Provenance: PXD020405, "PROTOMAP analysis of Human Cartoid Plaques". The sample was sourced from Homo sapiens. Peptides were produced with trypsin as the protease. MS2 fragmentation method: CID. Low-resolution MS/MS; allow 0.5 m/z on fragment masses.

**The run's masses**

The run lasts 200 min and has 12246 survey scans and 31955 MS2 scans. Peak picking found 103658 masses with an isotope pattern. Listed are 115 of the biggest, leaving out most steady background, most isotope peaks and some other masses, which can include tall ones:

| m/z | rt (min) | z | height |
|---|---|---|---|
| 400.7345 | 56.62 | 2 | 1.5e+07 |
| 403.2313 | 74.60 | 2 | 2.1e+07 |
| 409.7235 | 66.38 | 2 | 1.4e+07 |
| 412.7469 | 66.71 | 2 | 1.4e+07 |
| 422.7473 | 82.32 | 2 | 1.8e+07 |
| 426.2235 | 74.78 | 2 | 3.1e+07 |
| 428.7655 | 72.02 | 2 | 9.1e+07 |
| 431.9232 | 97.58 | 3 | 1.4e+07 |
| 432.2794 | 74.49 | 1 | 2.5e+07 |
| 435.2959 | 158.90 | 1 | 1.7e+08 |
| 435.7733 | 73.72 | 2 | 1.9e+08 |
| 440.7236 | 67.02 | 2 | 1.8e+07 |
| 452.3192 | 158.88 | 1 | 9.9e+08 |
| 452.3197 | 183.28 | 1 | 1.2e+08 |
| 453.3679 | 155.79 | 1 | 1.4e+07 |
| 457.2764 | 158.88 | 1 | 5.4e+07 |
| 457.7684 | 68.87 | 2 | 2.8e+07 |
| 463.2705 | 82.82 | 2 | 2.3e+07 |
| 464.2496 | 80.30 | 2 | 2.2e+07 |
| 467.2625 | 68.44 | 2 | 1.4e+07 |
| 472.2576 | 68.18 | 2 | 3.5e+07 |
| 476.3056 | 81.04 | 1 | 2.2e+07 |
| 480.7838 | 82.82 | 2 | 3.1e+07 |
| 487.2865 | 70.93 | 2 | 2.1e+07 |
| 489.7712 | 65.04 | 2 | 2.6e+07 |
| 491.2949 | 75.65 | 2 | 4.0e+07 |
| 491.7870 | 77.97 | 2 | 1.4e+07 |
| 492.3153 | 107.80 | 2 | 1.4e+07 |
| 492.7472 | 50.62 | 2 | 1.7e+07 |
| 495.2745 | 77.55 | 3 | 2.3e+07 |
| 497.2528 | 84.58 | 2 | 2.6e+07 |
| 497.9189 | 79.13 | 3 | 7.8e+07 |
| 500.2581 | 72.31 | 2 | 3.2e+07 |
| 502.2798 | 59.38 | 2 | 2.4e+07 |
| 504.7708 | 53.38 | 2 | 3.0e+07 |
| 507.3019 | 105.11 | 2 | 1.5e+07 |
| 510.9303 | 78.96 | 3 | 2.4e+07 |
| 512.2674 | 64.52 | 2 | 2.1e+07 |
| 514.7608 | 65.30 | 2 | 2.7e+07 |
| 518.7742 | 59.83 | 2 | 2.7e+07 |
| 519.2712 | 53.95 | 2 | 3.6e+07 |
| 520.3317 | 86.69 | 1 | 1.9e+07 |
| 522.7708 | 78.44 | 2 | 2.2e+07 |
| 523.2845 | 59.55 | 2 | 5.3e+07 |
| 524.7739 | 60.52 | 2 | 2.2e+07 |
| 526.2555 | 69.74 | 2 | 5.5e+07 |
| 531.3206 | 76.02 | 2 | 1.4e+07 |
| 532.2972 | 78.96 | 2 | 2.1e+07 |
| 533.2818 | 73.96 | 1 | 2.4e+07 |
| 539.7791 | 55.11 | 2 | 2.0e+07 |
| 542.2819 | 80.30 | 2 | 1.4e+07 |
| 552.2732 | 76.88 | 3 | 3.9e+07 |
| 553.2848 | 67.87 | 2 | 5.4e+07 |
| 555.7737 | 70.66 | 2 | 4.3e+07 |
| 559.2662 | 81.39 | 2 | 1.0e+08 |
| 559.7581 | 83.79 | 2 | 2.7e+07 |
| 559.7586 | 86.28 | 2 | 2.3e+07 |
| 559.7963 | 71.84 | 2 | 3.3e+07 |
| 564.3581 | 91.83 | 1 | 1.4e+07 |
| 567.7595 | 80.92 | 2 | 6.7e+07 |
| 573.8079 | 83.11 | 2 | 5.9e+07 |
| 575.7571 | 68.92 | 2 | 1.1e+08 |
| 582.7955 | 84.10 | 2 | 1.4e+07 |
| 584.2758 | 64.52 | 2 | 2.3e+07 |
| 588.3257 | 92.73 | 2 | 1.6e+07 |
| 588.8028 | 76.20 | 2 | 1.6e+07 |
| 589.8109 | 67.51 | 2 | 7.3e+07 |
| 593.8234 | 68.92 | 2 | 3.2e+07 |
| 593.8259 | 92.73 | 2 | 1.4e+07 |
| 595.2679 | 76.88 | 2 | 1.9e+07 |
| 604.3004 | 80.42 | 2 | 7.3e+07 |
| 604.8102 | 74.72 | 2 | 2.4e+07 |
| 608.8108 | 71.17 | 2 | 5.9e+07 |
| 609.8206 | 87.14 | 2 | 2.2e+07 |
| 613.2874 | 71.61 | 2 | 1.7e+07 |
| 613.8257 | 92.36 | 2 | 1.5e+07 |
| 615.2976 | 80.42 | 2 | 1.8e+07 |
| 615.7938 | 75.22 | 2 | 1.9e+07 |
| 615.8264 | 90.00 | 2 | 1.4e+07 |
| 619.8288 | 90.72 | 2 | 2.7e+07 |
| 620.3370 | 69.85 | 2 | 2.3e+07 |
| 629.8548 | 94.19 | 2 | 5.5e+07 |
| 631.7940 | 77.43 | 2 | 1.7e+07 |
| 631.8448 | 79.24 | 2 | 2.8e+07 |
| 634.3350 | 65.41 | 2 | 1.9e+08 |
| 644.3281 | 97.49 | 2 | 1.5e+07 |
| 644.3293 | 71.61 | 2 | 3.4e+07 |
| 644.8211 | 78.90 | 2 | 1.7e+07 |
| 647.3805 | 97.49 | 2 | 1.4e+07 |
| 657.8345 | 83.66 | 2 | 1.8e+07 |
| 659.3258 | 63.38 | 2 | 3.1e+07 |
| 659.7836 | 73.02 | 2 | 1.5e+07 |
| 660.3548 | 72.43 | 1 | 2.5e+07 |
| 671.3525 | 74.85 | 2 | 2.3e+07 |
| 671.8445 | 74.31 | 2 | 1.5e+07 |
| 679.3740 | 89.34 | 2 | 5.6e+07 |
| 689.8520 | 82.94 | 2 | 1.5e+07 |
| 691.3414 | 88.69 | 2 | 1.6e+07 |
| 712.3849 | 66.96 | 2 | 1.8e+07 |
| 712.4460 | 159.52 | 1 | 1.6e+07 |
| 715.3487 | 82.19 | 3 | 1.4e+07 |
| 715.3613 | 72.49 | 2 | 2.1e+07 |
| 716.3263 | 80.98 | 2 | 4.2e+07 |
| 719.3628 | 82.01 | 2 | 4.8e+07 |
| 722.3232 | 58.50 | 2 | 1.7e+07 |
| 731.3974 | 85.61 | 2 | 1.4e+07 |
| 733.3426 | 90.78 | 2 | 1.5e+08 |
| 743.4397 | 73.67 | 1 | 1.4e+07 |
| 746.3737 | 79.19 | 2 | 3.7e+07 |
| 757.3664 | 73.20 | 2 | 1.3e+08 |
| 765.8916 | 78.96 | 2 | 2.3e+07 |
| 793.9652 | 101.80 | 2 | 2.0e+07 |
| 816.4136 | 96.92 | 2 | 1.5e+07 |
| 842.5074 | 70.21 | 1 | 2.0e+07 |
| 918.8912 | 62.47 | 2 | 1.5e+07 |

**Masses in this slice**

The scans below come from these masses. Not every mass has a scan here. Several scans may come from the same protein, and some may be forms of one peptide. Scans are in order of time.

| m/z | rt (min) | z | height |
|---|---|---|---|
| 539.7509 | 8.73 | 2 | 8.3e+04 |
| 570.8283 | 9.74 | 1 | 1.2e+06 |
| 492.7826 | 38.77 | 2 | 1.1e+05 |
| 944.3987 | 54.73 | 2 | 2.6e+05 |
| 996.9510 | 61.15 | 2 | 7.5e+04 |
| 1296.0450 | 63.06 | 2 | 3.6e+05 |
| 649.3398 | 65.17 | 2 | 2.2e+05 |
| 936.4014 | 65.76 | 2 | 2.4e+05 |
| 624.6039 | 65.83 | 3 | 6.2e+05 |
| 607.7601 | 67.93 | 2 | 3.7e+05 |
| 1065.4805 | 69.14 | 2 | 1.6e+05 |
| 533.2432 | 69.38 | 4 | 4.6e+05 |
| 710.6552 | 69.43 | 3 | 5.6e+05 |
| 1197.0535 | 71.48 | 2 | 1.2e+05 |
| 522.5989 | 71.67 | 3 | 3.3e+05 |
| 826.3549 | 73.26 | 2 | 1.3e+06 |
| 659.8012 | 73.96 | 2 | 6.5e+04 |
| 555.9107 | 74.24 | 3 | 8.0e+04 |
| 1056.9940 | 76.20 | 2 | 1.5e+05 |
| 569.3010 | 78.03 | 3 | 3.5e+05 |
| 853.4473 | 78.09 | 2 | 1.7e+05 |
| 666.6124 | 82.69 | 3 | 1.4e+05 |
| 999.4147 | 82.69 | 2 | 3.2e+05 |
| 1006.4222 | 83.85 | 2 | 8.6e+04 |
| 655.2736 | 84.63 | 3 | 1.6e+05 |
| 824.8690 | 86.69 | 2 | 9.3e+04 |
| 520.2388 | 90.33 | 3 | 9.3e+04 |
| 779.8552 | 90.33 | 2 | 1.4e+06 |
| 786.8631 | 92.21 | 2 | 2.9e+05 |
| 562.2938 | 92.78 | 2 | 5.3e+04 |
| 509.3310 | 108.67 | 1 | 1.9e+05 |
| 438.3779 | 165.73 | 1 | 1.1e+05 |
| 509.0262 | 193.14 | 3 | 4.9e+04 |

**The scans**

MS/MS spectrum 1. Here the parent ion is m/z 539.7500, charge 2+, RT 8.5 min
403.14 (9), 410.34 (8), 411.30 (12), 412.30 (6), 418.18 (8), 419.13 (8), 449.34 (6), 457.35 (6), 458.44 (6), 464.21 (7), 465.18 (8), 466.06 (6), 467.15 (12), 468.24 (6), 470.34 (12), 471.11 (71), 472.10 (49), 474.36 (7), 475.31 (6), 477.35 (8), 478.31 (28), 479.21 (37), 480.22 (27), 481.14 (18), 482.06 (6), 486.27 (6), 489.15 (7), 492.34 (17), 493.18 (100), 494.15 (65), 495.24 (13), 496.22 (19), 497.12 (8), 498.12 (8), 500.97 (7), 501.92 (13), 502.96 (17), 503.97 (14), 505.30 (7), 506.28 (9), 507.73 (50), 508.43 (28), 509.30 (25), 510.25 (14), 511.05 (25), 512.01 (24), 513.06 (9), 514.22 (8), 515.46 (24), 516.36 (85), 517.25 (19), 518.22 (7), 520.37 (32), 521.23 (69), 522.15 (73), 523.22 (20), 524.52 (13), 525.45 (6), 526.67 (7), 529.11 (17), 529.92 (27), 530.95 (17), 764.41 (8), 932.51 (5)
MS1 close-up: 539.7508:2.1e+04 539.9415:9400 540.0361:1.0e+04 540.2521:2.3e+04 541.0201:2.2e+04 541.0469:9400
Assignments: none made
Leading candidate: unidentified

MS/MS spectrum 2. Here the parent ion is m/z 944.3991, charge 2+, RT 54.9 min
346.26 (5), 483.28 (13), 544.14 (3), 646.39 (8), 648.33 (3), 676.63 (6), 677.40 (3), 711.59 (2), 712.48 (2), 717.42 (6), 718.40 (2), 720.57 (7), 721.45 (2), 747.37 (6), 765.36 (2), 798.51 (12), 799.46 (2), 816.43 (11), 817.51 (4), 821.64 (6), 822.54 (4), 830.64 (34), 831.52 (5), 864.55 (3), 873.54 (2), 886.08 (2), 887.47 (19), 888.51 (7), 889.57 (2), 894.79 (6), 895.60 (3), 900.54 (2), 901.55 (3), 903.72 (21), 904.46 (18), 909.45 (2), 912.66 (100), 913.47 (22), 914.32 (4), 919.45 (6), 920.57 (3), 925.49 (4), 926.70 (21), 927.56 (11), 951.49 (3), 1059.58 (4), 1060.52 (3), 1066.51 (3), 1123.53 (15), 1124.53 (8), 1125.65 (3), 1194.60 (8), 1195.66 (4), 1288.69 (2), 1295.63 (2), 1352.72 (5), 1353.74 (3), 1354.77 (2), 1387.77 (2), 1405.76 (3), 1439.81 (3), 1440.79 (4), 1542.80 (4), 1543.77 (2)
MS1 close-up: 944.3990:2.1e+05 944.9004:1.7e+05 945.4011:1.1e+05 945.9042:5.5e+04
Assignments: {"346.26": "y3 +NGR", "483.28": "y4 +H", "646.39": "y5 +Y", "717.42": "y6 +A", "864.55": "y7 +M(+15.99)", "951.49": "y8 +S", "1066.51": "y9 +D", "1123.53": "y10 +G", "1194.60": "y11 +A", "1295.63": "y12 +T", "648.33": "y12 2+", "1352.72": "y13 +G", "830.64": "y16 2+ +GYS", "765.36": "b8", "1405.76": "b14", "1542.80": "b15 +H", "747.37": "b8-H2O", "919.45": "b10-H2O", "909.45": "a10", "718.40": "y6 M+1", "920.57": "b10-H2O M+1", "1124.53": "y10 M+1", "1195.66": "y11 M+1", "1353.74": "y13 M+1", "1543.77": "b15 M+1"}
Leading candidate: VEGYSGTAGDSM(+15.99)AYHNGR
Est. probability: 0.99

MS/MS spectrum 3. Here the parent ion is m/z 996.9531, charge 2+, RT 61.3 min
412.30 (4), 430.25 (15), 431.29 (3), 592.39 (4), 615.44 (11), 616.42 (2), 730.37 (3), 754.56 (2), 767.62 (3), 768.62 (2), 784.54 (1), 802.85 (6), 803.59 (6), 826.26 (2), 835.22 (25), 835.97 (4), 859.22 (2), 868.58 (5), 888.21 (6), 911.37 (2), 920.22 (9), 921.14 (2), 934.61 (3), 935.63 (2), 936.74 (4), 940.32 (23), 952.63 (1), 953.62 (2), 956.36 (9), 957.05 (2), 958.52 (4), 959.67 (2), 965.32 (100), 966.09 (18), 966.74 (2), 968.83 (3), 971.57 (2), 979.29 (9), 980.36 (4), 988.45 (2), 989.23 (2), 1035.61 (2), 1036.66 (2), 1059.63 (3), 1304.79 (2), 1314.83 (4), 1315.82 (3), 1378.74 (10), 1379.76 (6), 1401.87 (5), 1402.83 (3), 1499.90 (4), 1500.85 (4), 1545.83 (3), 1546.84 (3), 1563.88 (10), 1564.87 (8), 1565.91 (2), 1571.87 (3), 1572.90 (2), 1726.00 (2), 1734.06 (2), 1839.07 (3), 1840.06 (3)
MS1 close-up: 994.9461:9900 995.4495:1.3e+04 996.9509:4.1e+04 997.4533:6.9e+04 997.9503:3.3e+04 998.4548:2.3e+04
Assignments: {"430.25": "y4", "615.44": "y6 +GQ", "730.37": "y7 +D", "934.61": "y9 +GM(+15.99)", "1035.61": "y10 +T", "1401.87": "y14", "1571.87": "y16 +P(+15.99)G", "835.22": "y17 2+ +P", "1839.07": "y19 +P(+15.99)G", "920.22": "y19 2+", "968.83": "y20 2+ +P", "592.39": "b7", "958.52": "b11", "1059.63": "b12 +T", "1378.74": "b15 +GM(+15.99)D", "1563.88": "b17 +GQ", "412.30": "y4-H2O", "1545.83": "b17-H2O", "1546.84": "b17-NH3", "431.29": "y4 M+1", "616.42": "y6 M+1", "935.63": "y9 M+1", "959.67": "b11 M+1", "1379.76": "b15 M+1", "1402.83": "y14 M+1", "1564.87": "b17 M+1", "1572.90": "y16 M+1", "1840.06": "y19 M+1"}
Leading candidate: GPP(+15.99)GPP(+15.99)GPP(+15.99)GVTGM(+15.99)DGQP(+15.99)GP(+15.99)K
Est. probability: 0.70
Alternatives: something else (prob. 0.30)

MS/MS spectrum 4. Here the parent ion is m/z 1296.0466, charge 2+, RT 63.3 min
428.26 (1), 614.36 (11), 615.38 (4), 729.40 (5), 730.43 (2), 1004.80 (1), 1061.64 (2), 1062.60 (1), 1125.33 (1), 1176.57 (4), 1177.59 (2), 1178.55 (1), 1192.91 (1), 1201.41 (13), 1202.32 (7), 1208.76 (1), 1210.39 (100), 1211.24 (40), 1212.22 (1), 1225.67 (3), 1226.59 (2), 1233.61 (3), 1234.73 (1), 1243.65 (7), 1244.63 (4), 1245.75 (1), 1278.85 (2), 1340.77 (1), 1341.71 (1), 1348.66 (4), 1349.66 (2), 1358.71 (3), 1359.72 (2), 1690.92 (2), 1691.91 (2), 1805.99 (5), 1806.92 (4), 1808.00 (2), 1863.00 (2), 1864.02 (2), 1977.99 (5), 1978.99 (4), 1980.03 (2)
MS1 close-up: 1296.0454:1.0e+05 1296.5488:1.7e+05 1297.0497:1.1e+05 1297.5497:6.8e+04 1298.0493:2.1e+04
Assignments: none made
Leading candidate: no reliable match

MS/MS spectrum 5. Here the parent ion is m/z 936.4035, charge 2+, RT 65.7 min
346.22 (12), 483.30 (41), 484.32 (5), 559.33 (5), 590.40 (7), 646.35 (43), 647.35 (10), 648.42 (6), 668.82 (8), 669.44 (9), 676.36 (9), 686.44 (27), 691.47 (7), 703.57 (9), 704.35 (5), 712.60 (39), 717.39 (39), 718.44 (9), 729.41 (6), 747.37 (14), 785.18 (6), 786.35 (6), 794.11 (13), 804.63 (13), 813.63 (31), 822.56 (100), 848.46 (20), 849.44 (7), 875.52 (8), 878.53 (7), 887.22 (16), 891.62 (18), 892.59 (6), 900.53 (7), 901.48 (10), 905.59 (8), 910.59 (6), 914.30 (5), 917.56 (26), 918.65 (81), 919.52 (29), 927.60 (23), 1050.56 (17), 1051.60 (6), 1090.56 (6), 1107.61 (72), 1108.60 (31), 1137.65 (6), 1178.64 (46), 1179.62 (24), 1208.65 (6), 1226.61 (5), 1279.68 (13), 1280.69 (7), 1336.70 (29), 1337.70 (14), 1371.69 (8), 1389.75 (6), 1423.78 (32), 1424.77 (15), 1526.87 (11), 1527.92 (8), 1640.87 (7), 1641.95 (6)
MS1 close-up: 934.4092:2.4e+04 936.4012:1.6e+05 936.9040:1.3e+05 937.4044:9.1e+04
Against scan 2, the neutral mass is about 15.99 Da lighter. Shared peaks include scan 2's y3, y4, y5 and y6. Moved by the same mass: that scan's b14 to 1389.75, b15 to 1526.87, y7 to 848.46, y9 to 1050.56, y10 to 1107.61.
Assignments: {"346.22": "y3 +NGR", "483.30": "y4 +H", "646.35": "y5 +Y", "717.39": "y6 +A", "848.46": "y7 +M", "1050.56": "y9 +DS", "1107.61": "y10 +G", "1178.64": "y11 +A", "1279.68": "y12 +T", "1336.70": "y13 +G", "668.82": "y13 2+", "1423.78": "y14 +S", "712.60": "y14 2+", "794.11": "y15 2+ +Y", "887.22": "y17 2+ +EG", "1226.61": "b13", "1389.75": "b14 +Y", "1526.87": "b15 +H", "1640.87": "b16 +N", "917.56": "y8-H2O", "1090.56": "y10-NH3", "703.57": "y14-H2O 2+", "813.63": "y16-H2O 2+", "676.36": "b7-H2O", "747.37": "b8-H2O", "1137.65": "b12-H2O", "1208.65": "b13-H2O", "1371.69": "b14-H2O", "822.56": "b9 or y16 2+", "927.60": "precursor-H2O 2+", "484.32": "y4 M+1", "647.35": "y5 M+1", "718.44": "y6 M+1", "849.44": "y7 M+1", "1051.60": "y9 M+1", "1108.60": "y10 M+1", "1179.62": "y11 M+1", "1280.69": "y12 M+1", "1337.70": "y13 M+1", "1424.77": "y14 M+1", "1527.92": "b15 M+1", "1641.95": "b16 M+1"}
Leading candidate: VEGYSGTAGDSMAYHNGR
Est. probability: 0.99

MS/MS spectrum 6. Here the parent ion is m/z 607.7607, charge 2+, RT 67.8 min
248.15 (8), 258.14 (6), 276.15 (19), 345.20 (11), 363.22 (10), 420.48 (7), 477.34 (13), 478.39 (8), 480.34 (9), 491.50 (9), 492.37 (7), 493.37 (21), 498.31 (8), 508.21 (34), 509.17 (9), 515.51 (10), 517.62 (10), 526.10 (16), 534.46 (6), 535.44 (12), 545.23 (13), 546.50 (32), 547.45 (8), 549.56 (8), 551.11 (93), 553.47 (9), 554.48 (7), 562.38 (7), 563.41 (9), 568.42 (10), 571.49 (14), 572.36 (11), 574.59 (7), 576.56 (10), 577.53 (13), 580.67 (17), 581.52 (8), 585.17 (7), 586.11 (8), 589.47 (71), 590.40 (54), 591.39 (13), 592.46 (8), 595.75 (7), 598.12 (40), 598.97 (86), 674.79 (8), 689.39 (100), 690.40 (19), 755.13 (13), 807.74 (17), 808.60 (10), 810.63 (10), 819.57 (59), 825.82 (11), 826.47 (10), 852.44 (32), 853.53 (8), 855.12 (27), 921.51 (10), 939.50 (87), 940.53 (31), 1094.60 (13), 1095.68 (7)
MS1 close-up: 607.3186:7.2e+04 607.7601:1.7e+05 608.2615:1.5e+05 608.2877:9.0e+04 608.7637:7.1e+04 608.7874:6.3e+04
Assignments: {"477.34": "y4", "689.39": "y6 +PD", "852.44": "y7 +Y", "939.50": "y8 +S", "276.15": "b2 +C(+71.04)T", "363.22": "b3 +S", "921.51": "y8-H2O", "258.14": "b2-H2O", "345.20": "b3-H2O", "508.21": "b4-H2O", "248.15": "a2", "498.31": "a4", "598.97": "precursor-H2O 2+", "509.17": "b4-H2O M+1", "690.40": "y6 M+1", "853.53": "y7 M+1", "940.53": "y8 M+1"}
Leading candidate: C(+71.04)TSYPDGSWK
Est. probability: 0.75
Alternatives: something else (prob. 0.25)

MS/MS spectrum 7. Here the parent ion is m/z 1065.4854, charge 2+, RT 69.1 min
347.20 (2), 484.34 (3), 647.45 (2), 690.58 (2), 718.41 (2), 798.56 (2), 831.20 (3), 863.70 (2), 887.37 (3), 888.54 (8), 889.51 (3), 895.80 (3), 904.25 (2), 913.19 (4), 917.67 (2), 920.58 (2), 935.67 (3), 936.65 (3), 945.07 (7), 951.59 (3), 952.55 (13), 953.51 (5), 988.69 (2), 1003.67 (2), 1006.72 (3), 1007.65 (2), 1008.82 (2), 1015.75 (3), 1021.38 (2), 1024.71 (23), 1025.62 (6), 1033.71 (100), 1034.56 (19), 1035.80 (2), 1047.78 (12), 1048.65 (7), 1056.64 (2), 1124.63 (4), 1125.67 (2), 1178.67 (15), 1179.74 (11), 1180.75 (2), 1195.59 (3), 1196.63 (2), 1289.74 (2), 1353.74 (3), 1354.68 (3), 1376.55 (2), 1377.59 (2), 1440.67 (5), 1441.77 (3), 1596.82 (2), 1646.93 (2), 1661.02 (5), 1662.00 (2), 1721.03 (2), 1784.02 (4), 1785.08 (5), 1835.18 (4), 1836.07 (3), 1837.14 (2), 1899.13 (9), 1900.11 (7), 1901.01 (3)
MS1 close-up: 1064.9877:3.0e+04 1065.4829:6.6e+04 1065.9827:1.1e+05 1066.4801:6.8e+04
Assignments: {"347.20": "y3 +N(+0.98)GR", "484.34": "y4 +H", "647.45": "y5 +Y", "718.41": "y6 +A", "952.55": "y8 +SM(+15.99)", "1124.63": "y10 +GD", "1195.59": "y11 +A", "1353.74": "y13 +GT", "1440.67": "y14 +S", "1661.02": "y16 +GY", "831.20": "y16 2+", "895.80": "y17 2+ +E", "945.07": "y18 2+ +V", "690.58": "b6", "935.67": "b9 +SGT", "1006.72": "b10 +A", "1178.67": "b12 +GD", "1646.93": "b16", "1784.02": "b17 +H", "1899.13": "b18 +N(+0.98)", "917.67": "b9-H2O", "988.69": "b10-H2O", "1056.64": "precursor-H2O 2+", "953.51": "y8 M+1", "1125.67": "y10 M+1", "1179.74": "b12 M+1", "1196.63": "y11 M+1", "1354.68": "y13 M+1", "1441.77": "y14 M+1", "1662.00": "y16 M+1", "1785.08": "b17 M+1", "1900.11": "b18 M+1"}
Leading candidate: LKVEGYSGTAGDSM(+15.99)AYHN(+0.98)GR
Est. probability: 0.90

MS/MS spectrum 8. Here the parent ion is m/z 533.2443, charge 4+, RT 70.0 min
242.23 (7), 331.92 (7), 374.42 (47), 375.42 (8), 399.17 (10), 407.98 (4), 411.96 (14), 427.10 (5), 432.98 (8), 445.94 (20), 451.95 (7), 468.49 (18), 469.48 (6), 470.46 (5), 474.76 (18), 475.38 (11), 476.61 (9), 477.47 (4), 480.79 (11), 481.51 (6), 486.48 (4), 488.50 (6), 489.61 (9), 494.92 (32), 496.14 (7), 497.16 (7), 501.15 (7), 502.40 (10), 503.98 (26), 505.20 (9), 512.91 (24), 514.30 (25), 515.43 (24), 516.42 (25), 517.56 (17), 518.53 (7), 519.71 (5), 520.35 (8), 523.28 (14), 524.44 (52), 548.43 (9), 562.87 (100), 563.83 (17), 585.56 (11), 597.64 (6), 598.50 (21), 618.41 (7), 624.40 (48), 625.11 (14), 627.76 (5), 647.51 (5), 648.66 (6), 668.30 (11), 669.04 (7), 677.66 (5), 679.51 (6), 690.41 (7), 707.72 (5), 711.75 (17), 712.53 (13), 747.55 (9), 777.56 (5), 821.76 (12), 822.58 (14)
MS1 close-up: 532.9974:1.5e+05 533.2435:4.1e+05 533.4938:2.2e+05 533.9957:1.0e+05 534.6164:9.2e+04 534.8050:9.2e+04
Assignments: {"562.87": "y10 2+", "598.50": "y11 2+ +A", "242.23": "b2 +LK", "690.41": "b6", "777.56": "b7 +S", "468.49": "b9 2+ +GT", "503.98": "b10 2+ +A", "494.92": "b10-H2O 2+", "523.28": "b11-H2O 2+", "624.40": "b13-H2O 2+ or y18-H2O 3+"}
Leading candidate: LKVEGYSGTAGDSM(+15.99)AYHN(+0.98)GR
Est. probability: 0.85
Alternatives: something else (prob. 0.15)

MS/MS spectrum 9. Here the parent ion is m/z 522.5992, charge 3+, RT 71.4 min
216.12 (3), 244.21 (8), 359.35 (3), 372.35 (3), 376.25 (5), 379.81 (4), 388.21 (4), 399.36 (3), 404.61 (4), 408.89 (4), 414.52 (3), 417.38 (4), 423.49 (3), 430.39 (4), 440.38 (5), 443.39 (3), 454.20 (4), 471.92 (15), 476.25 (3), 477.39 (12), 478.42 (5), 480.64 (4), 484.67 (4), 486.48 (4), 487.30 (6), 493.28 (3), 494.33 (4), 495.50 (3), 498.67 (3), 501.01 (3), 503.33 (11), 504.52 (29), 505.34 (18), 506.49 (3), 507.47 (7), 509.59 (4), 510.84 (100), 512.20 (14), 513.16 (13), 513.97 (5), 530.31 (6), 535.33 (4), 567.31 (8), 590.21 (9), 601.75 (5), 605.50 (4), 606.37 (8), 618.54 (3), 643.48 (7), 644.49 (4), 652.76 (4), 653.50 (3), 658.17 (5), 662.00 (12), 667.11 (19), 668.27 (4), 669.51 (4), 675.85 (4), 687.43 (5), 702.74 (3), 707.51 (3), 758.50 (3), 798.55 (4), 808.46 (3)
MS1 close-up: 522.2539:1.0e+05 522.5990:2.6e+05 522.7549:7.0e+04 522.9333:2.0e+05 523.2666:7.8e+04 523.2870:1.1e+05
Assignments: {"244.21": "y2 +PK", "535.33": "y5 +M(+15.99)GS", "606.37": "y6 +A", "707.51": "y7 +T", "808.46": "y8 +T", "216.12": "b2 +SQ", "503.33": "b5 +TVS", "687.43": "b7 +AI", "758.50": "b8 +A", "590.21": "b12 2+", "662.00": "b14 2+ +GS", "667.11": "y14-H2O 2+", "471.92": "b10-H2O 2+"}
Leading candidate: SQTVSAIATTAM(+15.99)GSPK
Est. probability: 0.99

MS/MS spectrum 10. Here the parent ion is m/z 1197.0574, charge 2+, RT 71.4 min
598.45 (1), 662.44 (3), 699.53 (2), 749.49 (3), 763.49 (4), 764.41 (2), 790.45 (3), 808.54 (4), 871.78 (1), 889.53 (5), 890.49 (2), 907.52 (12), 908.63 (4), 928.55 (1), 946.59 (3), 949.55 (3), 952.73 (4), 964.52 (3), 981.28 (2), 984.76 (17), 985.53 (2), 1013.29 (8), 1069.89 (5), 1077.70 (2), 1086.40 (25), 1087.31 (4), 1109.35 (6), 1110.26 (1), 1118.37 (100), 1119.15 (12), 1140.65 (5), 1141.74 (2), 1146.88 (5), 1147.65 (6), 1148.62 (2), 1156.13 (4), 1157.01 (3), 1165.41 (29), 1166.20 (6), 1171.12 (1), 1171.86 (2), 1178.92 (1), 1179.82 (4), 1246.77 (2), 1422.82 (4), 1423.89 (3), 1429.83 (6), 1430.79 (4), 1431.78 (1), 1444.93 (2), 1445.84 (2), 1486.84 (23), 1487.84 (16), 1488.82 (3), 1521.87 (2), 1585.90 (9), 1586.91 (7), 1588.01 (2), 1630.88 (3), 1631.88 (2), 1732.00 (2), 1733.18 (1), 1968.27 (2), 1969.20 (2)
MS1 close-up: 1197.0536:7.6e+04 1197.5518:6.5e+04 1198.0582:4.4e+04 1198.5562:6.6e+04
Assignments: {"662.44": "y6", "763.49": "y7 +T", "949.55": "y9 +GE", "1147.65": "y11 +PT", "1429.83": "y14 +PQG", "1486.84": "y15 +G", "1585.90": "y16 +V", "984.76": "y20 2+", "1013.29": "y21 2+ +G", "1118.37": "y23 2+ +PP(+15.99)", "1146.88": "y24 2+ +G", "808.54": "b9", "907.52": "b10 +V", "964.52": "b11 +G", "1246.77": "b14 +PQG", "1444.93": "b16 +PT", "1630.88": "b18 +GE", "1732.00": "b19 +T", "790.45": "b9-H2O", "889.53": "b10-H2O", "946.59": "b11-H2O", "764.41": "y7 M+1", "890.49": "b10-H2O M+1", "908.63": "b10 M+1", "1148.62": "y11 M+1", "1430.79": "y14 M+1", "1445.84": "b16 M+1", "1487.84": "y15 M+1", "1586.91": "y16 M+1", "1631.88": "b18 M+1", "1733.18": "b19 M+1"}
Leading candidate: TGPP(+15.99)GP(+15.99)P(+15.99)GVVGPQGPTGETGPM(+15.99)GER
Est. probability: 0.50
Alternatives: TGPP(+15.99)GP(+15.99)P(+15.99)GVVGPQGPTGETGP(+15.99)MGER (prob. 0.20); something else (prob. 0.30)
The doubt is over which residue is modified.

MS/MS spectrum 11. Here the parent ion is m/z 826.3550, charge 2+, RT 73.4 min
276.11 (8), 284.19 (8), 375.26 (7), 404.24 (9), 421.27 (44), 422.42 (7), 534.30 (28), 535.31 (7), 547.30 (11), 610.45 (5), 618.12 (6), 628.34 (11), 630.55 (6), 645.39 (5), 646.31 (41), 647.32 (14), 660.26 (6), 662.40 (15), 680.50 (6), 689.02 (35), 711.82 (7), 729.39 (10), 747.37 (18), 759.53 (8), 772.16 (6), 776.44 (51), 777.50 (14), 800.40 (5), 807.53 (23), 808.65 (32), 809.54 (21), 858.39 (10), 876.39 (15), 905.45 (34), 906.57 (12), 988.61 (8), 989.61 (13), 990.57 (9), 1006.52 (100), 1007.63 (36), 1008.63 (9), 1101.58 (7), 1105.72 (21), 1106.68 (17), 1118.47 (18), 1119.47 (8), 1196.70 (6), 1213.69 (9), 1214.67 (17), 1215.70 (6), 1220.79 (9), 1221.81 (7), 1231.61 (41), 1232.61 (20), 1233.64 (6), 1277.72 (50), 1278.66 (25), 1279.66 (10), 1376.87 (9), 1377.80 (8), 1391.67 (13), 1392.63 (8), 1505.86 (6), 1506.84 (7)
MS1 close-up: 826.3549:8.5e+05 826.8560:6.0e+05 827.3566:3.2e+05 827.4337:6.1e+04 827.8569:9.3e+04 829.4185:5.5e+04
Assignments: {"421.27": "y3 +C(+57.02)NK", "534.30": "y4 +I", "662.40": "y5 +Q", "776.44": "y6 +N", "905.45": "y7 +E", "1006.52": "y8 +T", "1105.72": "y9 +V", "1220.79": "y10 +D", "1277.72": "y11 +G", "1376.87": "y12 +V", "689.02": "y12 2+", "276.11": "b2 +DC(+57.02)", "375.26": "b3 +V", "547.30": "b5 +GD", "646.31": "b6 +V", "747.37": "b7 +T", "876.39": "b8 +E", "1118.47": "b10 +NQ", "1231.61": "b11 +I", "1391.67": "b12 +C(+57.02)", "1505.86": "b13 +N", "645.39": "y5-NH3", "759.53": "y6-NH3", "988.61": "y8-H2O", "630.55": "y11-H2O 2+", "628.34": "b6-H2O", "729.39": "b7-H2O", "858.39": "b8-H2O", "1101.58": "b10-NH3", "404.24": "a4 or y3-NH3", "422.42": "y3 M+1", "535.31": "y4 M+1", "647.32": "b6 M+1", "777.50": "y6 M+1", "906.57": "y7 M+1", "1007.63": "y8 M+1", "1106.68": "y9 M+1", "1119.47": "b10 M+1", "1221.81": "y10 M+1", "1232.61": "b11 M+1", "1278.66": "y11 M+1", "1377.80": "y12 M+1", "1392.63": "b12 M+1", "1506.84": "b13 M+1"}
Leading candidate: DC(+57.02)VGDVTENQIC(+57.02)NK
Est. probability: 0.99

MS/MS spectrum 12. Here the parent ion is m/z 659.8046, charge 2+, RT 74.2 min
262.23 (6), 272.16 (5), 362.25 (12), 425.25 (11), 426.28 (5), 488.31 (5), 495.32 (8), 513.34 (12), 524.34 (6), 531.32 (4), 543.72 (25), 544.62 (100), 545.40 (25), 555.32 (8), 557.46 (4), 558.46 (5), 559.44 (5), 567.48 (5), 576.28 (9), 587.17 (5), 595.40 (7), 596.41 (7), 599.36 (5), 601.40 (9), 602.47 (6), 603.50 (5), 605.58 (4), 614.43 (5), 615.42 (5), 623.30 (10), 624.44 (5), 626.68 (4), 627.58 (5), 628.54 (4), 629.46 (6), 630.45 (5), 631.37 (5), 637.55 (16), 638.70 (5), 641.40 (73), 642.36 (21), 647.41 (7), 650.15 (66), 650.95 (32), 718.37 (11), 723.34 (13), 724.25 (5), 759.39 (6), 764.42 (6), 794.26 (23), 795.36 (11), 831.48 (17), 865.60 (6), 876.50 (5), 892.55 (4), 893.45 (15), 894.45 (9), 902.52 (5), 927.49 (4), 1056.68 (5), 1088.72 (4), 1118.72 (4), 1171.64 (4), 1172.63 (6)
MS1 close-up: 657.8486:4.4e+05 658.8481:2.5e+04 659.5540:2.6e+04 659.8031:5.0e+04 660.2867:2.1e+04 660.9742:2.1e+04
Assignments: {"555.32": "y4", "718.37": "y5 +Y", "831.48": "y6 +L", "902.52": "y7 +A", "1118.72": "y9 +DT", "488.31": "b5", "601.40": "b6 +L", "764.42": "b7 +Y", "927.49": "b8 +Y", "1172.63": "b10 +C(+71.04)A"}
Leading candidate: AEDTALYYC(+71.04)AK
Est. probability: 0.40
Alternatives: something else (prob. 0.60)

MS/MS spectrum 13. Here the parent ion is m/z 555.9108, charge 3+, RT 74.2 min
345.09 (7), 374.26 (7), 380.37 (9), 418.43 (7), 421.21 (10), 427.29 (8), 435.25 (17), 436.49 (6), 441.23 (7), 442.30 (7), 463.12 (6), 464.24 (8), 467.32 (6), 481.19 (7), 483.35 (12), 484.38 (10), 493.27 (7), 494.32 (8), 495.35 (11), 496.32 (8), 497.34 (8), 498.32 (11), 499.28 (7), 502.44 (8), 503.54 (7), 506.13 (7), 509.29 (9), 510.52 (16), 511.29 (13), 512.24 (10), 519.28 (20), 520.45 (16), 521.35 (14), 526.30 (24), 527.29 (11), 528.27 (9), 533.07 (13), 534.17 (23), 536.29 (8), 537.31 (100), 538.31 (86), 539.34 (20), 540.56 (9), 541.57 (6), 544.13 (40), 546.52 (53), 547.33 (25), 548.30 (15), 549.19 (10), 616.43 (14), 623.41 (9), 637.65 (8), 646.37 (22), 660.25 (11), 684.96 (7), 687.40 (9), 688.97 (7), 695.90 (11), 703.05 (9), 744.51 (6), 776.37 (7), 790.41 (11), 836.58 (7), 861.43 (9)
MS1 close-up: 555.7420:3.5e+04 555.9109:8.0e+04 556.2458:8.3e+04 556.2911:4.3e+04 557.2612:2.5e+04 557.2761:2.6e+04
Assignments: {"435.25": "y3 +C(+71.04)NK", "548.30": "y4 +I", "790.41": "y6 +NQ", "695.90": "y12 2+", "374.26": "b7 2+", "616.43": "b11 2+", "646.37": "b6 or y11 2+"}
Leading candidate: DC(+57.02)VGDVTENQIC(+71.04)NK
Est. probability: 0.40
Alternatives: something else (prob. 0.60)

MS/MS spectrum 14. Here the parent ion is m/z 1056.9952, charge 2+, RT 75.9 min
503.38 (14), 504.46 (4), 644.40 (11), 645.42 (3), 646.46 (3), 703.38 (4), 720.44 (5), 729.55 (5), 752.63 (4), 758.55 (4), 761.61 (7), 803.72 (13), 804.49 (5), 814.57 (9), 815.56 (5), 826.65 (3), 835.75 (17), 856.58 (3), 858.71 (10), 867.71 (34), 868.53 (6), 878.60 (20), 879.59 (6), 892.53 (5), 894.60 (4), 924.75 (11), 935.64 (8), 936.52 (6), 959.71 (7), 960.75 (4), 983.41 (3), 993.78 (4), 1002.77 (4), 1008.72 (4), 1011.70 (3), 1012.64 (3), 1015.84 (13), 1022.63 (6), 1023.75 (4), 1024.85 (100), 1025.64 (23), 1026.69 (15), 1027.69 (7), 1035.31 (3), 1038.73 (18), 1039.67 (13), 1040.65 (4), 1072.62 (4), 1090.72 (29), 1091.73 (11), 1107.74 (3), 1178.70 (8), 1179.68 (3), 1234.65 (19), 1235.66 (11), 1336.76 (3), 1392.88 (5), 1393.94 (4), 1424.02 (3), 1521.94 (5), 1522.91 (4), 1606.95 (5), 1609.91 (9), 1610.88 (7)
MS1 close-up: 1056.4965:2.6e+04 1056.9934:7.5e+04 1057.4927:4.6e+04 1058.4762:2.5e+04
Compared with scan 5, this peptide measures about 241.18 Da heavier. The peaks in common include scan 5's y5, y10 and y13.
Assignments: {"646.46": "y5", "1107.74": "y10", "1336.76": "y13 +GTA", "1090.72": "y10-NH3", "935.64": "b9 or y8", "1091.73": "y10-NH3 M+1"}
Leading candidate: LKVEGYSGTAGDSMAYHNGR
Est. probability: 0.90

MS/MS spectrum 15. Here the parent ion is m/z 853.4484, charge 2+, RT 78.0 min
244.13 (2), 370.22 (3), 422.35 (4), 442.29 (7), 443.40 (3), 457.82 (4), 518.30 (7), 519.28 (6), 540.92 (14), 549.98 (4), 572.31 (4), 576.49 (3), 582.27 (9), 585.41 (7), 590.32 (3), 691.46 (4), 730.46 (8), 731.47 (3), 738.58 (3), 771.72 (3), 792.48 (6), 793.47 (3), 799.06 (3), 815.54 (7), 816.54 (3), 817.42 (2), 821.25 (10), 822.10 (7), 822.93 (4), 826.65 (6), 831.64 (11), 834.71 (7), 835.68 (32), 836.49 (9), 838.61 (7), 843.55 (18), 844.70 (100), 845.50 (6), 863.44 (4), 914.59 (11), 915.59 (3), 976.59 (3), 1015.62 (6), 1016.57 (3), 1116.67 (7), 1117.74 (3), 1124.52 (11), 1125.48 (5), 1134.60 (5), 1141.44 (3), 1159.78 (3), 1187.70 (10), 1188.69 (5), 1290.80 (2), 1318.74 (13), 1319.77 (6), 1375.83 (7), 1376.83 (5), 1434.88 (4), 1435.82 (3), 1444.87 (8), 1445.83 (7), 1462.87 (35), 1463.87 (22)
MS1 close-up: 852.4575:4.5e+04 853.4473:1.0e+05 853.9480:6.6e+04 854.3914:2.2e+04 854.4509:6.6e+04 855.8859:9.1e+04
Assignments: {"590.32": "y6", "691.46": "y7 +T", "792.48": "y8 +T", "863.44": "y9 +A", "976.59": "y10 +I", "1134.60": "y12 +SA", "1462.87": "y15 +QTV", "730.46": "b7", "843.55": "b8 +I", "914.59": "b9 +A", "1015.62": "b10 +T", "1187.70": "b12 +TA", "1318.74": "b13 +M", "1375.83": "b14 +G", "370.22": "y4-H2O", "826.65": "b8-NH3", "815.54": "a8", "1159.78": "a12", "1290.80": "a13", "1434.88": "a15", "844.70": "precursor-H2O 2+", "731.47": "b7 M+1", "793.47": "y8 M+1", "915.59": "b9 M+1", "1016.57": "b10 M+1", "1188.69": "b12 M+1", "1319.77": "b13 M+1", "1376.83": "b14 M+1", "1463.87": "y15 M+1"}
Leading candidate: RSQTVSAIATTAMGSPK
Est. probability: 0.98

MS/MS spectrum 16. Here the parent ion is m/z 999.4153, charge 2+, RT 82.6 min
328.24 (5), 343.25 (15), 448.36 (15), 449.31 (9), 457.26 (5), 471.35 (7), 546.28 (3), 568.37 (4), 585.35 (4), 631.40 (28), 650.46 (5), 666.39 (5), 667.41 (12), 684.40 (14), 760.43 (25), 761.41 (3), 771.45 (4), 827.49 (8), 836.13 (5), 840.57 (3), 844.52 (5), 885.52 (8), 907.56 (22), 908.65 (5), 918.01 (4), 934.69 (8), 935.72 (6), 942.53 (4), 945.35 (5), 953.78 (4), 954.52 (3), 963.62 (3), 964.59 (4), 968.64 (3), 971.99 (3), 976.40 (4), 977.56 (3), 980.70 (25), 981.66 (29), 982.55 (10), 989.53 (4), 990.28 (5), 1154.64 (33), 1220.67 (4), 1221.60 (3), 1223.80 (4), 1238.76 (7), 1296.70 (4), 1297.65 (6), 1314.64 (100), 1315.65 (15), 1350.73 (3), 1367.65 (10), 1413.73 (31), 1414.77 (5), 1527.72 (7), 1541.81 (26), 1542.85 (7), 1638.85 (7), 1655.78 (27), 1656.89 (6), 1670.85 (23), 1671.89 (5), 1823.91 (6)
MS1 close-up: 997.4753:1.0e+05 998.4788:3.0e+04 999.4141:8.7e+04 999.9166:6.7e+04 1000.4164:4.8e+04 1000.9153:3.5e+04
Assignments: {"343.25": "y3 +PAR", "471.35": "y4 +Q", "631.40": "y5 +C(+57.02)", "760.43": "y6 +E", "907.56": "y7 +F", "1154.64": "y9 +C(+57.02)S", "1314.64": "y10 +C(+57.02)", "1413.73": "y11 +V", "1541.81": "y12 +Q", "771.45": "y12 2+", "1670.85": "y13 +E", "836.13": "y13 2+", "885.52": "y14 2+ +V", "942.53": "y15 2+ +N", "328.24": "b3 +NNV", "457.26": "b4 +E", "585.35": "b5 +Q", "684.40": "b6 +V", "844.52": "b7 +C(+57.02)", "1238.76": "b10 +C(+57.02)SF", "1367.65": "b11 +E", "1527.72": "b12 +C(+57.02)", "1655.78": "b13 +Q", "1823.91": "b15 +PA", "1296.70": "y10-H2O", "1297.65": "y10-NH3", "568.37": "b5-NH3", "666.39": "b6-H2O", "667.41": "b6-NH3", "827.49": "b7-NH3", "1220.67": "b10-H2O", "1350.73": "b11-NH3", "1638.85": "b13-NH3", "761.41": "y6 M+1", "908.65": "y7 M+1", "1315.65": "y10 M+1", "1414.77": "y11 M+1", "1542.85": "y12 M+1", "1656.89": "b13 M+1", "1671.89": "y13 M+1"}
Leading candidate: NNVEQVC(+57.02)C(+57.02)SFEC(+57.02)QPAR
Est. probability: 0.99

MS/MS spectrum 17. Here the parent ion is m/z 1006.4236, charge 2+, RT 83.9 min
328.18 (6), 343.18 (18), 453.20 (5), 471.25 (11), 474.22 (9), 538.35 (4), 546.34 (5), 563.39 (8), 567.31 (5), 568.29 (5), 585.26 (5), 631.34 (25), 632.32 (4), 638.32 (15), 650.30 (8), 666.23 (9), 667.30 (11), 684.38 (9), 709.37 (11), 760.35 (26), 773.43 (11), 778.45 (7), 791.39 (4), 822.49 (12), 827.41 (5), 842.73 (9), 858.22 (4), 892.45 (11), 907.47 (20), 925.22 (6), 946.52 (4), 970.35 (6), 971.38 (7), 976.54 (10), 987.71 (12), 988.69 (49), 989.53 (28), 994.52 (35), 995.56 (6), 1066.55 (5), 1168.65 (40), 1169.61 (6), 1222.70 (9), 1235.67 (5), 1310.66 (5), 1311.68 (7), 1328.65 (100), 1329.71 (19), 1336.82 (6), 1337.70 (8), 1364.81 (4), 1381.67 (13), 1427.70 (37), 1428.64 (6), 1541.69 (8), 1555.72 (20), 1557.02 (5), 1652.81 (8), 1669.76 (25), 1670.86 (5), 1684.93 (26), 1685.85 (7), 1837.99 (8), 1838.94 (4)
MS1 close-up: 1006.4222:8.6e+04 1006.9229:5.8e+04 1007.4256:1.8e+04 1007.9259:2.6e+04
Relative to scan 16, the neutral mass is about 14.02 Da heavier. The peaks in common include that scan's b3, b5, b6, y3, y4, y5, y6 and y7. Shifted by that mass: that scan's b11 to 1381.67, b12 to 1541.69, b13 to 1669.76, b15 to 1837.99, y9 to 1168.65.
Assignments: {"343.18": "y3 +PAR", "471.25": "y4 +Q", "631.34": "y5 +C(+57.02)", "760.35": "y6 +E", "907.47": "y7 +F", "994.52": "y8 +S", "1168.65": "y9 +C(+71.04)", "1328.65": "y10 +C(+57.02)", "1427.70": "y11 +V", "1555.72": "y12 +Q", "778.45": "y12 2+", "1684.93": "y13 +E", "892.45": "y14 2+ +V", "328.18": "b3 +NNV", "585.26": "b5 +EQ", "684.38": "b6 +V", "1381.67": "b11", "1541.69": "b12 +C(+57.02)", "1669.76": "b13 +Q", "1837.99": "b15 +PA", "976.54": "y8-H2O", "1310.66": "y10-H2O", "1311.68": "y10-NH3", "567.31": "b5-H2O", "568.29": "b5-NH3", "667.30": "b6-NH3", "827.41": "b7-NH3", "1235.67": "b10-NH3", "1652.81": "b13-NH3", "632.32": "y5 M+1", "995.56": "y8 M+1", "1169.61": "y9 M+1", "1329.71": "y10 M+1", "1428.64": "y11 M+1", "1670.86": "b13 M+1", "1685.85": "y13 M+1", "1838.94": "b15 M+1"}
Leading candidate: NNVEQVC(+57.02)C(+71.04)SFEC(+57.02)QPAR
Est. probability: 0.90

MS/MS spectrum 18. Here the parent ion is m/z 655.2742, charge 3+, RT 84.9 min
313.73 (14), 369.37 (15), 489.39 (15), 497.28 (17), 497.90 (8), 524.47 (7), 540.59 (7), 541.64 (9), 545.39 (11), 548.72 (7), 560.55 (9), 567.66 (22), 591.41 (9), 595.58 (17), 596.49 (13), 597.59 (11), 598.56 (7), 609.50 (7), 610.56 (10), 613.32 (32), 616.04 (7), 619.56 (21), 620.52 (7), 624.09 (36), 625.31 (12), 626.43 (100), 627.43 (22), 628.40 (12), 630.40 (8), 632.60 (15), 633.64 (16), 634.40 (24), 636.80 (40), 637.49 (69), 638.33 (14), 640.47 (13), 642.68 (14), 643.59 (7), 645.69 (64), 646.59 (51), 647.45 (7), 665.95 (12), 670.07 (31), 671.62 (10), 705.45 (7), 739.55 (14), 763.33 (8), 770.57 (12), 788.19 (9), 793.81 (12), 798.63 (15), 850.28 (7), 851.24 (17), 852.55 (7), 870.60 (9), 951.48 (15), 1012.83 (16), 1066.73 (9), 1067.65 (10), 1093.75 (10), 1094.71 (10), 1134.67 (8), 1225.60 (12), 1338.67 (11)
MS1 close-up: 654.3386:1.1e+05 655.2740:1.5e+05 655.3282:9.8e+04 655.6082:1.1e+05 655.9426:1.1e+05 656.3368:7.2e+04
Assignments: {"369.37": "y3 +PPR", "626.43": "y5 +PC(+57.02)", "739.55": "y6 +L", "665.95": "y11 2+", "634.40": "b5", "951.48": "b8 +PGY", "1225.60": "b10 +NC(+57.02)", "613.32": "b10 2+", "1338.67": "b11 +L", "670.07": "b11 2+", "798.63": "b13 2+ +PC(+57.02)", "609.50": "y5-NH3", "524.47": "b9-H2O 2+", "627.43": "y5 M+1"}
Leading candidate: C(+57.02)ENTD(+14.02)PGYNC(+57.02)LPC(+57.02)PPR
Est. probability: 0.20
Alternatives: C(+57.02)E(+14.02)NTDPGYNC(+57.02)LPC(+57.02)PPR (prob. 0.20); something else (prob. 0.60)
The doubt is over which residue is modified.

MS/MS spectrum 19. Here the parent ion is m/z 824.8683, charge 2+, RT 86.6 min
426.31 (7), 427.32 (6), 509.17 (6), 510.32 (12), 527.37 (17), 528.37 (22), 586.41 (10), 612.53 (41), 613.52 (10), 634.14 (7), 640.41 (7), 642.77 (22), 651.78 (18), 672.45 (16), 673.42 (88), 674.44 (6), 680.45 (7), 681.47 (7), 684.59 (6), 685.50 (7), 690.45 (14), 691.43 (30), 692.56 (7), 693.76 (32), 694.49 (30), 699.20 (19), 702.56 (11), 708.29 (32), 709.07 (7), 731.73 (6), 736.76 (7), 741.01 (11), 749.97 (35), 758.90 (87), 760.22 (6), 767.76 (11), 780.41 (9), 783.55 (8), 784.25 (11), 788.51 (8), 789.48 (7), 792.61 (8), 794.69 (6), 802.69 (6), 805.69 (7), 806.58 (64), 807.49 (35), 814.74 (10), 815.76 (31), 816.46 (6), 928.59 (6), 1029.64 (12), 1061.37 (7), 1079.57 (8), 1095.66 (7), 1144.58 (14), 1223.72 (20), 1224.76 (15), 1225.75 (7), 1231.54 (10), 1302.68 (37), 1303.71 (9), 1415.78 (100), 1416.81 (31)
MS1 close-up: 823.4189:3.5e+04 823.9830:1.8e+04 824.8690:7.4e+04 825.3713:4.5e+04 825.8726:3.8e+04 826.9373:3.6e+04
Assignments: {"1079.57": "y10", "685.50": "b6", "928.59": "b8 +KD", "1029.64": "b9 +T", "1144.58": "b10 +D", "1231.54": "b11 +S", "1302.68": "b12 +A", "1415.78": "b13 +I", "758.90": "b14 2+ +T", "708.29": "y13 2+ or b13 2+", "815.76": "precursor-H2O 2+", "1303.71": "b12 M+1", "1416.81": "b13 M+1"}
Leading candidate: SFSTFDKDTDSAITN
Est. probability: 0.99

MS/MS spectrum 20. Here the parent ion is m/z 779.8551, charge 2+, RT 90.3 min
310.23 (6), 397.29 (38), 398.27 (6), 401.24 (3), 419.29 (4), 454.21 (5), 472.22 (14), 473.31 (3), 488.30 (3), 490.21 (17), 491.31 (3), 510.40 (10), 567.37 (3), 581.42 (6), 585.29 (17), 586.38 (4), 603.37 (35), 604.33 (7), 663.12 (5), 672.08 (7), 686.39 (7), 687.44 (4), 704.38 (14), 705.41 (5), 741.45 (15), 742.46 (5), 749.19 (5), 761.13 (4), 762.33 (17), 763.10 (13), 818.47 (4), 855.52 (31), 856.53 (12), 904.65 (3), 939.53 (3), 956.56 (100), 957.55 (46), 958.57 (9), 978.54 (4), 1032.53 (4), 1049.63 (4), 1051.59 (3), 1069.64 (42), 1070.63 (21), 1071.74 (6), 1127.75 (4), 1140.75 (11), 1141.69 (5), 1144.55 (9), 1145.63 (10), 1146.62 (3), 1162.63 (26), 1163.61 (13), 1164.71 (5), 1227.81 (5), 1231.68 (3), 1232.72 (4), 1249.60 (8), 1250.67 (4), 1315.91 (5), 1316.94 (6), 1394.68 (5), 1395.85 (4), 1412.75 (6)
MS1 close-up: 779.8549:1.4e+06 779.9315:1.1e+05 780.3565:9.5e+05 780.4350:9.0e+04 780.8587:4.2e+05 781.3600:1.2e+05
Assignments: {"310.23": "y2 +YK", "397.29": "y3 +S", "510.40": "y4 +L", "581.42": "y5 +A", "741.45": "y6 +C(+57.02)", "855.52": "y7 +N", "956.56": "y8 +T", "1069.64": "y9 +I", "1140.75": "y10 +A", "1227.81": "y11 +S", "672.08": "y12 2+ +D", "419.29": "b4", "490.21": "b5 +A", "603.37": "b6 +I", "704.38": "b7 +T", "818.47": "b8 +N", "978.54": "b9 +C(+57.02)", "1049.63": "b10 +A", "1162.63": "b11 +L", "1249.60": "b12 +S", "1412.75": "b13 +Y", "939.53": "y8-NH3", "1051.59": "y9-H2O", "401.24": "b4-H2O", "472.22": "b5-H2O", "585.29": "b6-H2O", "686.39": "b7-H2O", "1032.53": "b10-NH3", "1144.55": "b11-H2O", "1145.63": "b11-NH3", "1231.68": "b12-H2O", "1232.72": "b12-NH3", "1394.68": "b13-H2O", "398.27": "y3 M+1", "473.31": "b5-H2O M+1", "491.31": "b5 M+1", "604.33": "b6 M+1", "687.44": "b7-H2O M+1", "705.41": "b7 M+1", "742.46": "y6 M+1", "856.53": "y7 M+1", "957.55": "y8 M+1", "1070.63": "y9 M+1", "1141.69": "y10 M+1", "1146.62": "b11-NH3 M+1", "1163.61": "b11 M+1", "1250.67": "b12 M+1", "1395.85": "b13-H2O M+1"}
Leading candidate: DTDSAITNC(+57.02)ALSYK
Est. probability: 0.99

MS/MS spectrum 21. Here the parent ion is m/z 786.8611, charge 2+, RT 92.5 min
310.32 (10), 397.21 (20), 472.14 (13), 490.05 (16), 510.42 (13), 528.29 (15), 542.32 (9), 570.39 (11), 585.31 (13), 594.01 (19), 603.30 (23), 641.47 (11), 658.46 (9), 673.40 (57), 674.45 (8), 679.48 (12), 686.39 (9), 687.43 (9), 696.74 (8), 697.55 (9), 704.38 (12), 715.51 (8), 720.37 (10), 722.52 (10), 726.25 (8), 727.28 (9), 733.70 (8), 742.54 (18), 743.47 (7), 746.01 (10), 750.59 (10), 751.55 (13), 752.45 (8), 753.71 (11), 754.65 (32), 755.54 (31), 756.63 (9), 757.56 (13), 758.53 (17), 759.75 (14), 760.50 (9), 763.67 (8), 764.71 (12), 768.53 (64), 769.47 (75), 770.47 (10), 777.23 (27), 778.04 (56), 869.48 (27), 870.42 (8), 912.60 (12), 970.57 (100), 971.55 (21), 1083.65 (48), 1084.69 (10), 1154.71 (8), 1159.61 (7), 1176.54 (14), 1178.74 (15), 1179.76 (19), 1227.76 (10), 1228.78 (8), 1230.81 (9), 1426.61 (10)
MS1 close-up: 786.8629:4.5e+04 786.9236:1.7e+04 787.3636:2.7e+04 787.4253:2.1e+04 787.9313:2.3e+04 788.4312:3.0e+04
Compared with scan 20, this peptide measures about 14.01 Da heavier. Shared peaks include that scan's b6, b7, y2, y3 and y4. Shifted by that mass: scan 20's b11 to 1176.54, b13 to 1426.61, y7 to 869.48, y8 to 970.57, y9 to 1083.65.
Assignments: {"310.32": "y2 +YK", "397.21": "y3 +S", "510.42": "y4 +L", "869.48": "y7 +NC(+71.04)A", "970.57": "y8 +T", "1083.65": "y9 +I", "542.32": "y9 2+", "1154.71": "y10 +A", "603.30": "b6", "704.38": "b7 +T", "1176.54": "b11", "1426.61": "b13 +SY", "472.14": "b5-H2O", "585.31": "b6-H2O", "686.39": "b7-H2O", "1159.61": "b11-NH3", "778.04": "precursor-H2O 2+", "870.42": "y7 M+1", "971.55": "y8 M+1", "1084.69": "y9 M+1"}
Leading candidate: DTDSAITNC(+71.04)ALSYK
Est. probability: 0.75
Alternatives: something else (prob. 0.25)

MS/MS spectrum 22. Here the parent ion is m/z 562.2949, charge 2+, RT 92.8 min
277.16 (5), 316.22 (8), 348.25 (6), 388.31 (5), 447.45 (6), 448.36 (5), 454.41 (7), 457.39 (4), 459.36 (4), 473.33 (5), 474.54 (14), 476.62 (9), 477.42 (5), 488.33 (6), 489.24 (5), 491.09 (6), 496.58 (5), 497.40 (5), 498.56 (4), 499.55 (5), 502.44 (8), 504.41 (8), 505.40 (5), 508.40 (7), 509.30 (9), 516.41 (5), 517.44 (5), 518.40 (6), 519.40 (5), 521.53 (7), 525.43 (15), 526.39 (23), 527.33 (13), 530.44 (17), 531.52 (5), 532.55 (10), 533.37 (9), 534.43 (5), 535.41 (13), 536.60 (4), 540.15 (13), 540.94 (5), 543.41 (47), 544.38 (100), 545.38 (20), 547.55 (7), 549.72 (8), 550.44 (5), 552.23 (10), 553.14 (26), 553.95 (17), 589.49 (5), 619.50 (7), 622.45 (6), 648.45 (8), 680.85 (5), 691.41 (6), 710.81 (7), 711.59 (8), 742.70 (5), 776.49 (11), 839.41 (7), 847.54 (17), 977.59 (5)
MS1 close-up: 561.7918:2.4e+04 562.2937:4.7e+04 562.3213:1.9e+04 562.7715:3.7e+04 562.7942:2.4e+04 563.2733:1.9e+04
Assignments: {"388.31": "y3 +QLK", "535.41": "y4 +F", "648.45": "y5 +L", "776.49": "y6 +Q", "847.54": "y7 +A", "277.16": "b2 +M(+15.99)E", "348.25": "b3 +A", "977.59": "b8", "518.40": "y4-NH3", "553.14": "precursor-H2O 2+", "536.60": "y4 M+1"}
Leading candidate: M(+15.99)EAQLFQLK
Est. probability: 0.99

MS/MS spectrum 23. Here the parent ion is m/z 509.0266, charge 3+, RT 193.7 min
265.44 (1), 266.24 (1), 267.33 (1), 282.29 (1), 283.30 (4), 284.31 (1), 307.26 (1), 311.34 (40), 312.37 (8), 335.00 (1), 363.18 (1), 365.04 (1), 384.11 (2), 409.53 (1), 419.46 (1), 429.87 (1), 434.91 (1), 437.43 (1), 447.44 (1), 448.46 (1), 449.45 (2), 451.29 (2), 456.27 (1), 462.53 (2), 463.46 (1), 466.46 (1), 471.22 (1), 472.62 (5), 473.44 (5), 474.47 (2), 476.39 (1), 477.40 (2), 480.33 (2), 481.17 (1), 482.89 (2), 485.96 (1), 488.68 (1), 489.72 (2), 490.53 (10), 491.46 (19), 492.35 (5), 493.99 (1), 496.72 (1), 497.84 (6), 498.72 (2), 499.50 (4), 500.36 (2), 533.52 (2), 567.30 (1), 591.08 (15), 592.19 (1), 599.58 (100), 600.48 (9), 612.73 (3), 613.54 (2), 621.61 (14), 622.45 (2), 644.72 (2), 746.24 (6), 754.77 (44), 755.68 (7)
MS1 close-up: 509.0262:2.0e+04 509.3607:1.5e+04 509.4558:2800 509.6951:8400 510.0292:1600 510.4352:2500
Assignments: none made
Leading candidate: unidentified

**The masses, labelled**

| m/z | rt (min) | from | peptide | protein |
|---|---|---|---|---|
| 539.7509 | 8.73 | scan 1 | unassigned | - |
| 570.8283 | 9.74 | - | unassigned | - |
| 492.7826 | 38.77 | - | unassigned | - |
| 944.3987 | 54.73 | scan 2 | VEGYSGTAGDSM(+15.99)AYHNGR | TNC |
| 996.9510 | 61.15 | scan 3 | GPP(+15.99)GPP(+15.99)GPP(+15.99)GVTGM(+15.99)DGQP(+15.99)GP(+15.99)K (uncertain) | COL5A1, if the peptide is right |
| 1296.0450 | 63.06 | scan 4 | unassigned | - |
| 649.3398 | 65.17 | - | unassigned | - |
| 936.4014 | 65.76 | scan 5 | VEGYSGTAGDSMAYHNGR | TNC |
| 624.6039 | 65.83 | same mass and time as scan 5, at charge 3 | VEGYSGTAGDSMAYHNGR | TNC |
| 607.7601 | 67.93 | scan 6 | C(+71.04)TSYPDGSWK (uncertain) | THBS1, if the peptide is right |
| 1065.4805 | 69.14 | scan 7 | LKVEGYSGTAGDSM(+15.99)AYHN(+0.98)GR | TNC |
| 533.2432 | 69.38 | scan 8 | LKVEGYSGTAGDSM(+15.99)AYHN(+0.98)GR | TNC |
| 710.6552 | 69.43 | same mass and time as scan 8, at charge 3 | LKVEGYSGTAGDSM(+15.99)AYHN(+0.98)GR | TNC |
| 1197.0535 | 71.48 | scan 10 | TGPP(+15.99)GP(+15.99)P(+15.99)GVVGPQGPTGETGPM(+15.99)GER (uncertain) | COL5A1, if the peptide is right |
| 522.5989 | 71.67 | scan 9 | SQTVSAIATTAM(+15.99)GSPK | TNC |
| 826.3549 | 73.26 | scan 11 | DC(+57.02)VGDVTENQIC(+57.02)NK | THBS1 |
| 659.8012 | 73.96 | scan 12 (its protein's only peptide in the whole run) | AEDTALYYC(+71.04)AK (only a guess) | IGHV3-43D (or a close relative), if the peptide is right (rests on one peptide) |
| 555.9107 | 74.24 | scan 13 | DC(+57.02)VGDVTENQIC(+71.04)NK (only a guess) | THBS1, if the peptide is right |
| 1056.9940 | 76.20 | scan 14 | LKVEGYSGTAGDSMAYHNGR | TNC |
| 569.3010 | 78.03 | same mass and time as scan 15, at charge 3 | RSQTVSAIATTAMGSPK | TNC |
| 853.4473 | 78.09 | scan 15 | RSQTVSAIATTAMGSPK | TNC |
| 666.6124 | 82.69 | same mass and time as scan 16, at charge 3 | NNVEQVC(+57.02)C(+57.02)SFEC(+57.02)QPAR | COL6A1 |
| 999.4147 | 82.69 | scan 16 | NNVEQVC(+57.02)C(+57.02)SFEC(+57.02)QPAR | COL6A1 |
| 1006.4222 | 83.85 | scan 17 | NNVEQVC(+57.02)C(+71.04)SFEC(+57.02)QPAR | COL6A1 |
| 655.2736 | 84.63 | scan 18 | C(+57.02)ENTD(+14.02)PGYNC(+57.02)LPC(+57.02)PPR (only a guess) | THBS1, if the peptide is right |
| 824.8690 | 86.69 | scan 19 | SFSTFDKDTDSAITN | TNC |
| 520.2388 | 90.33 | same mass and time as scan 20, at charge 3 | DTDSAITNC(+57.02)ALSYK | TNC |
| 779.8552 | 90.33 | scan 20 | DTDSAITNC(+57.02)ALSYK | TNC |
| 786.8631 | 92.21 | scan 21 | DTDSAITNC(+71.04)ALSYK (uncertain) | TNC, if the peptide is right |
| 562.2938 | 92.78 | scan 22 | M(+15.99)EAQLFQLK | GCC2 |
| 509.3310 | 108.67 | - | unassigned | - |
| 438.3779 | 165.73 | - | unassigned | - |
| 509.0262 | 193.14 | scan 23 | unassigned | - |

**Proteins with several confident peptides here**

- Scans 2, 5, 7, 8, 9, 14, 15, 19 and 20: 6 peptides of Tenascin (TNC, P24821). These scans cover residues 1698-1714 and 2101-2141 of its 2201 residues. Scan 21 may belong here too.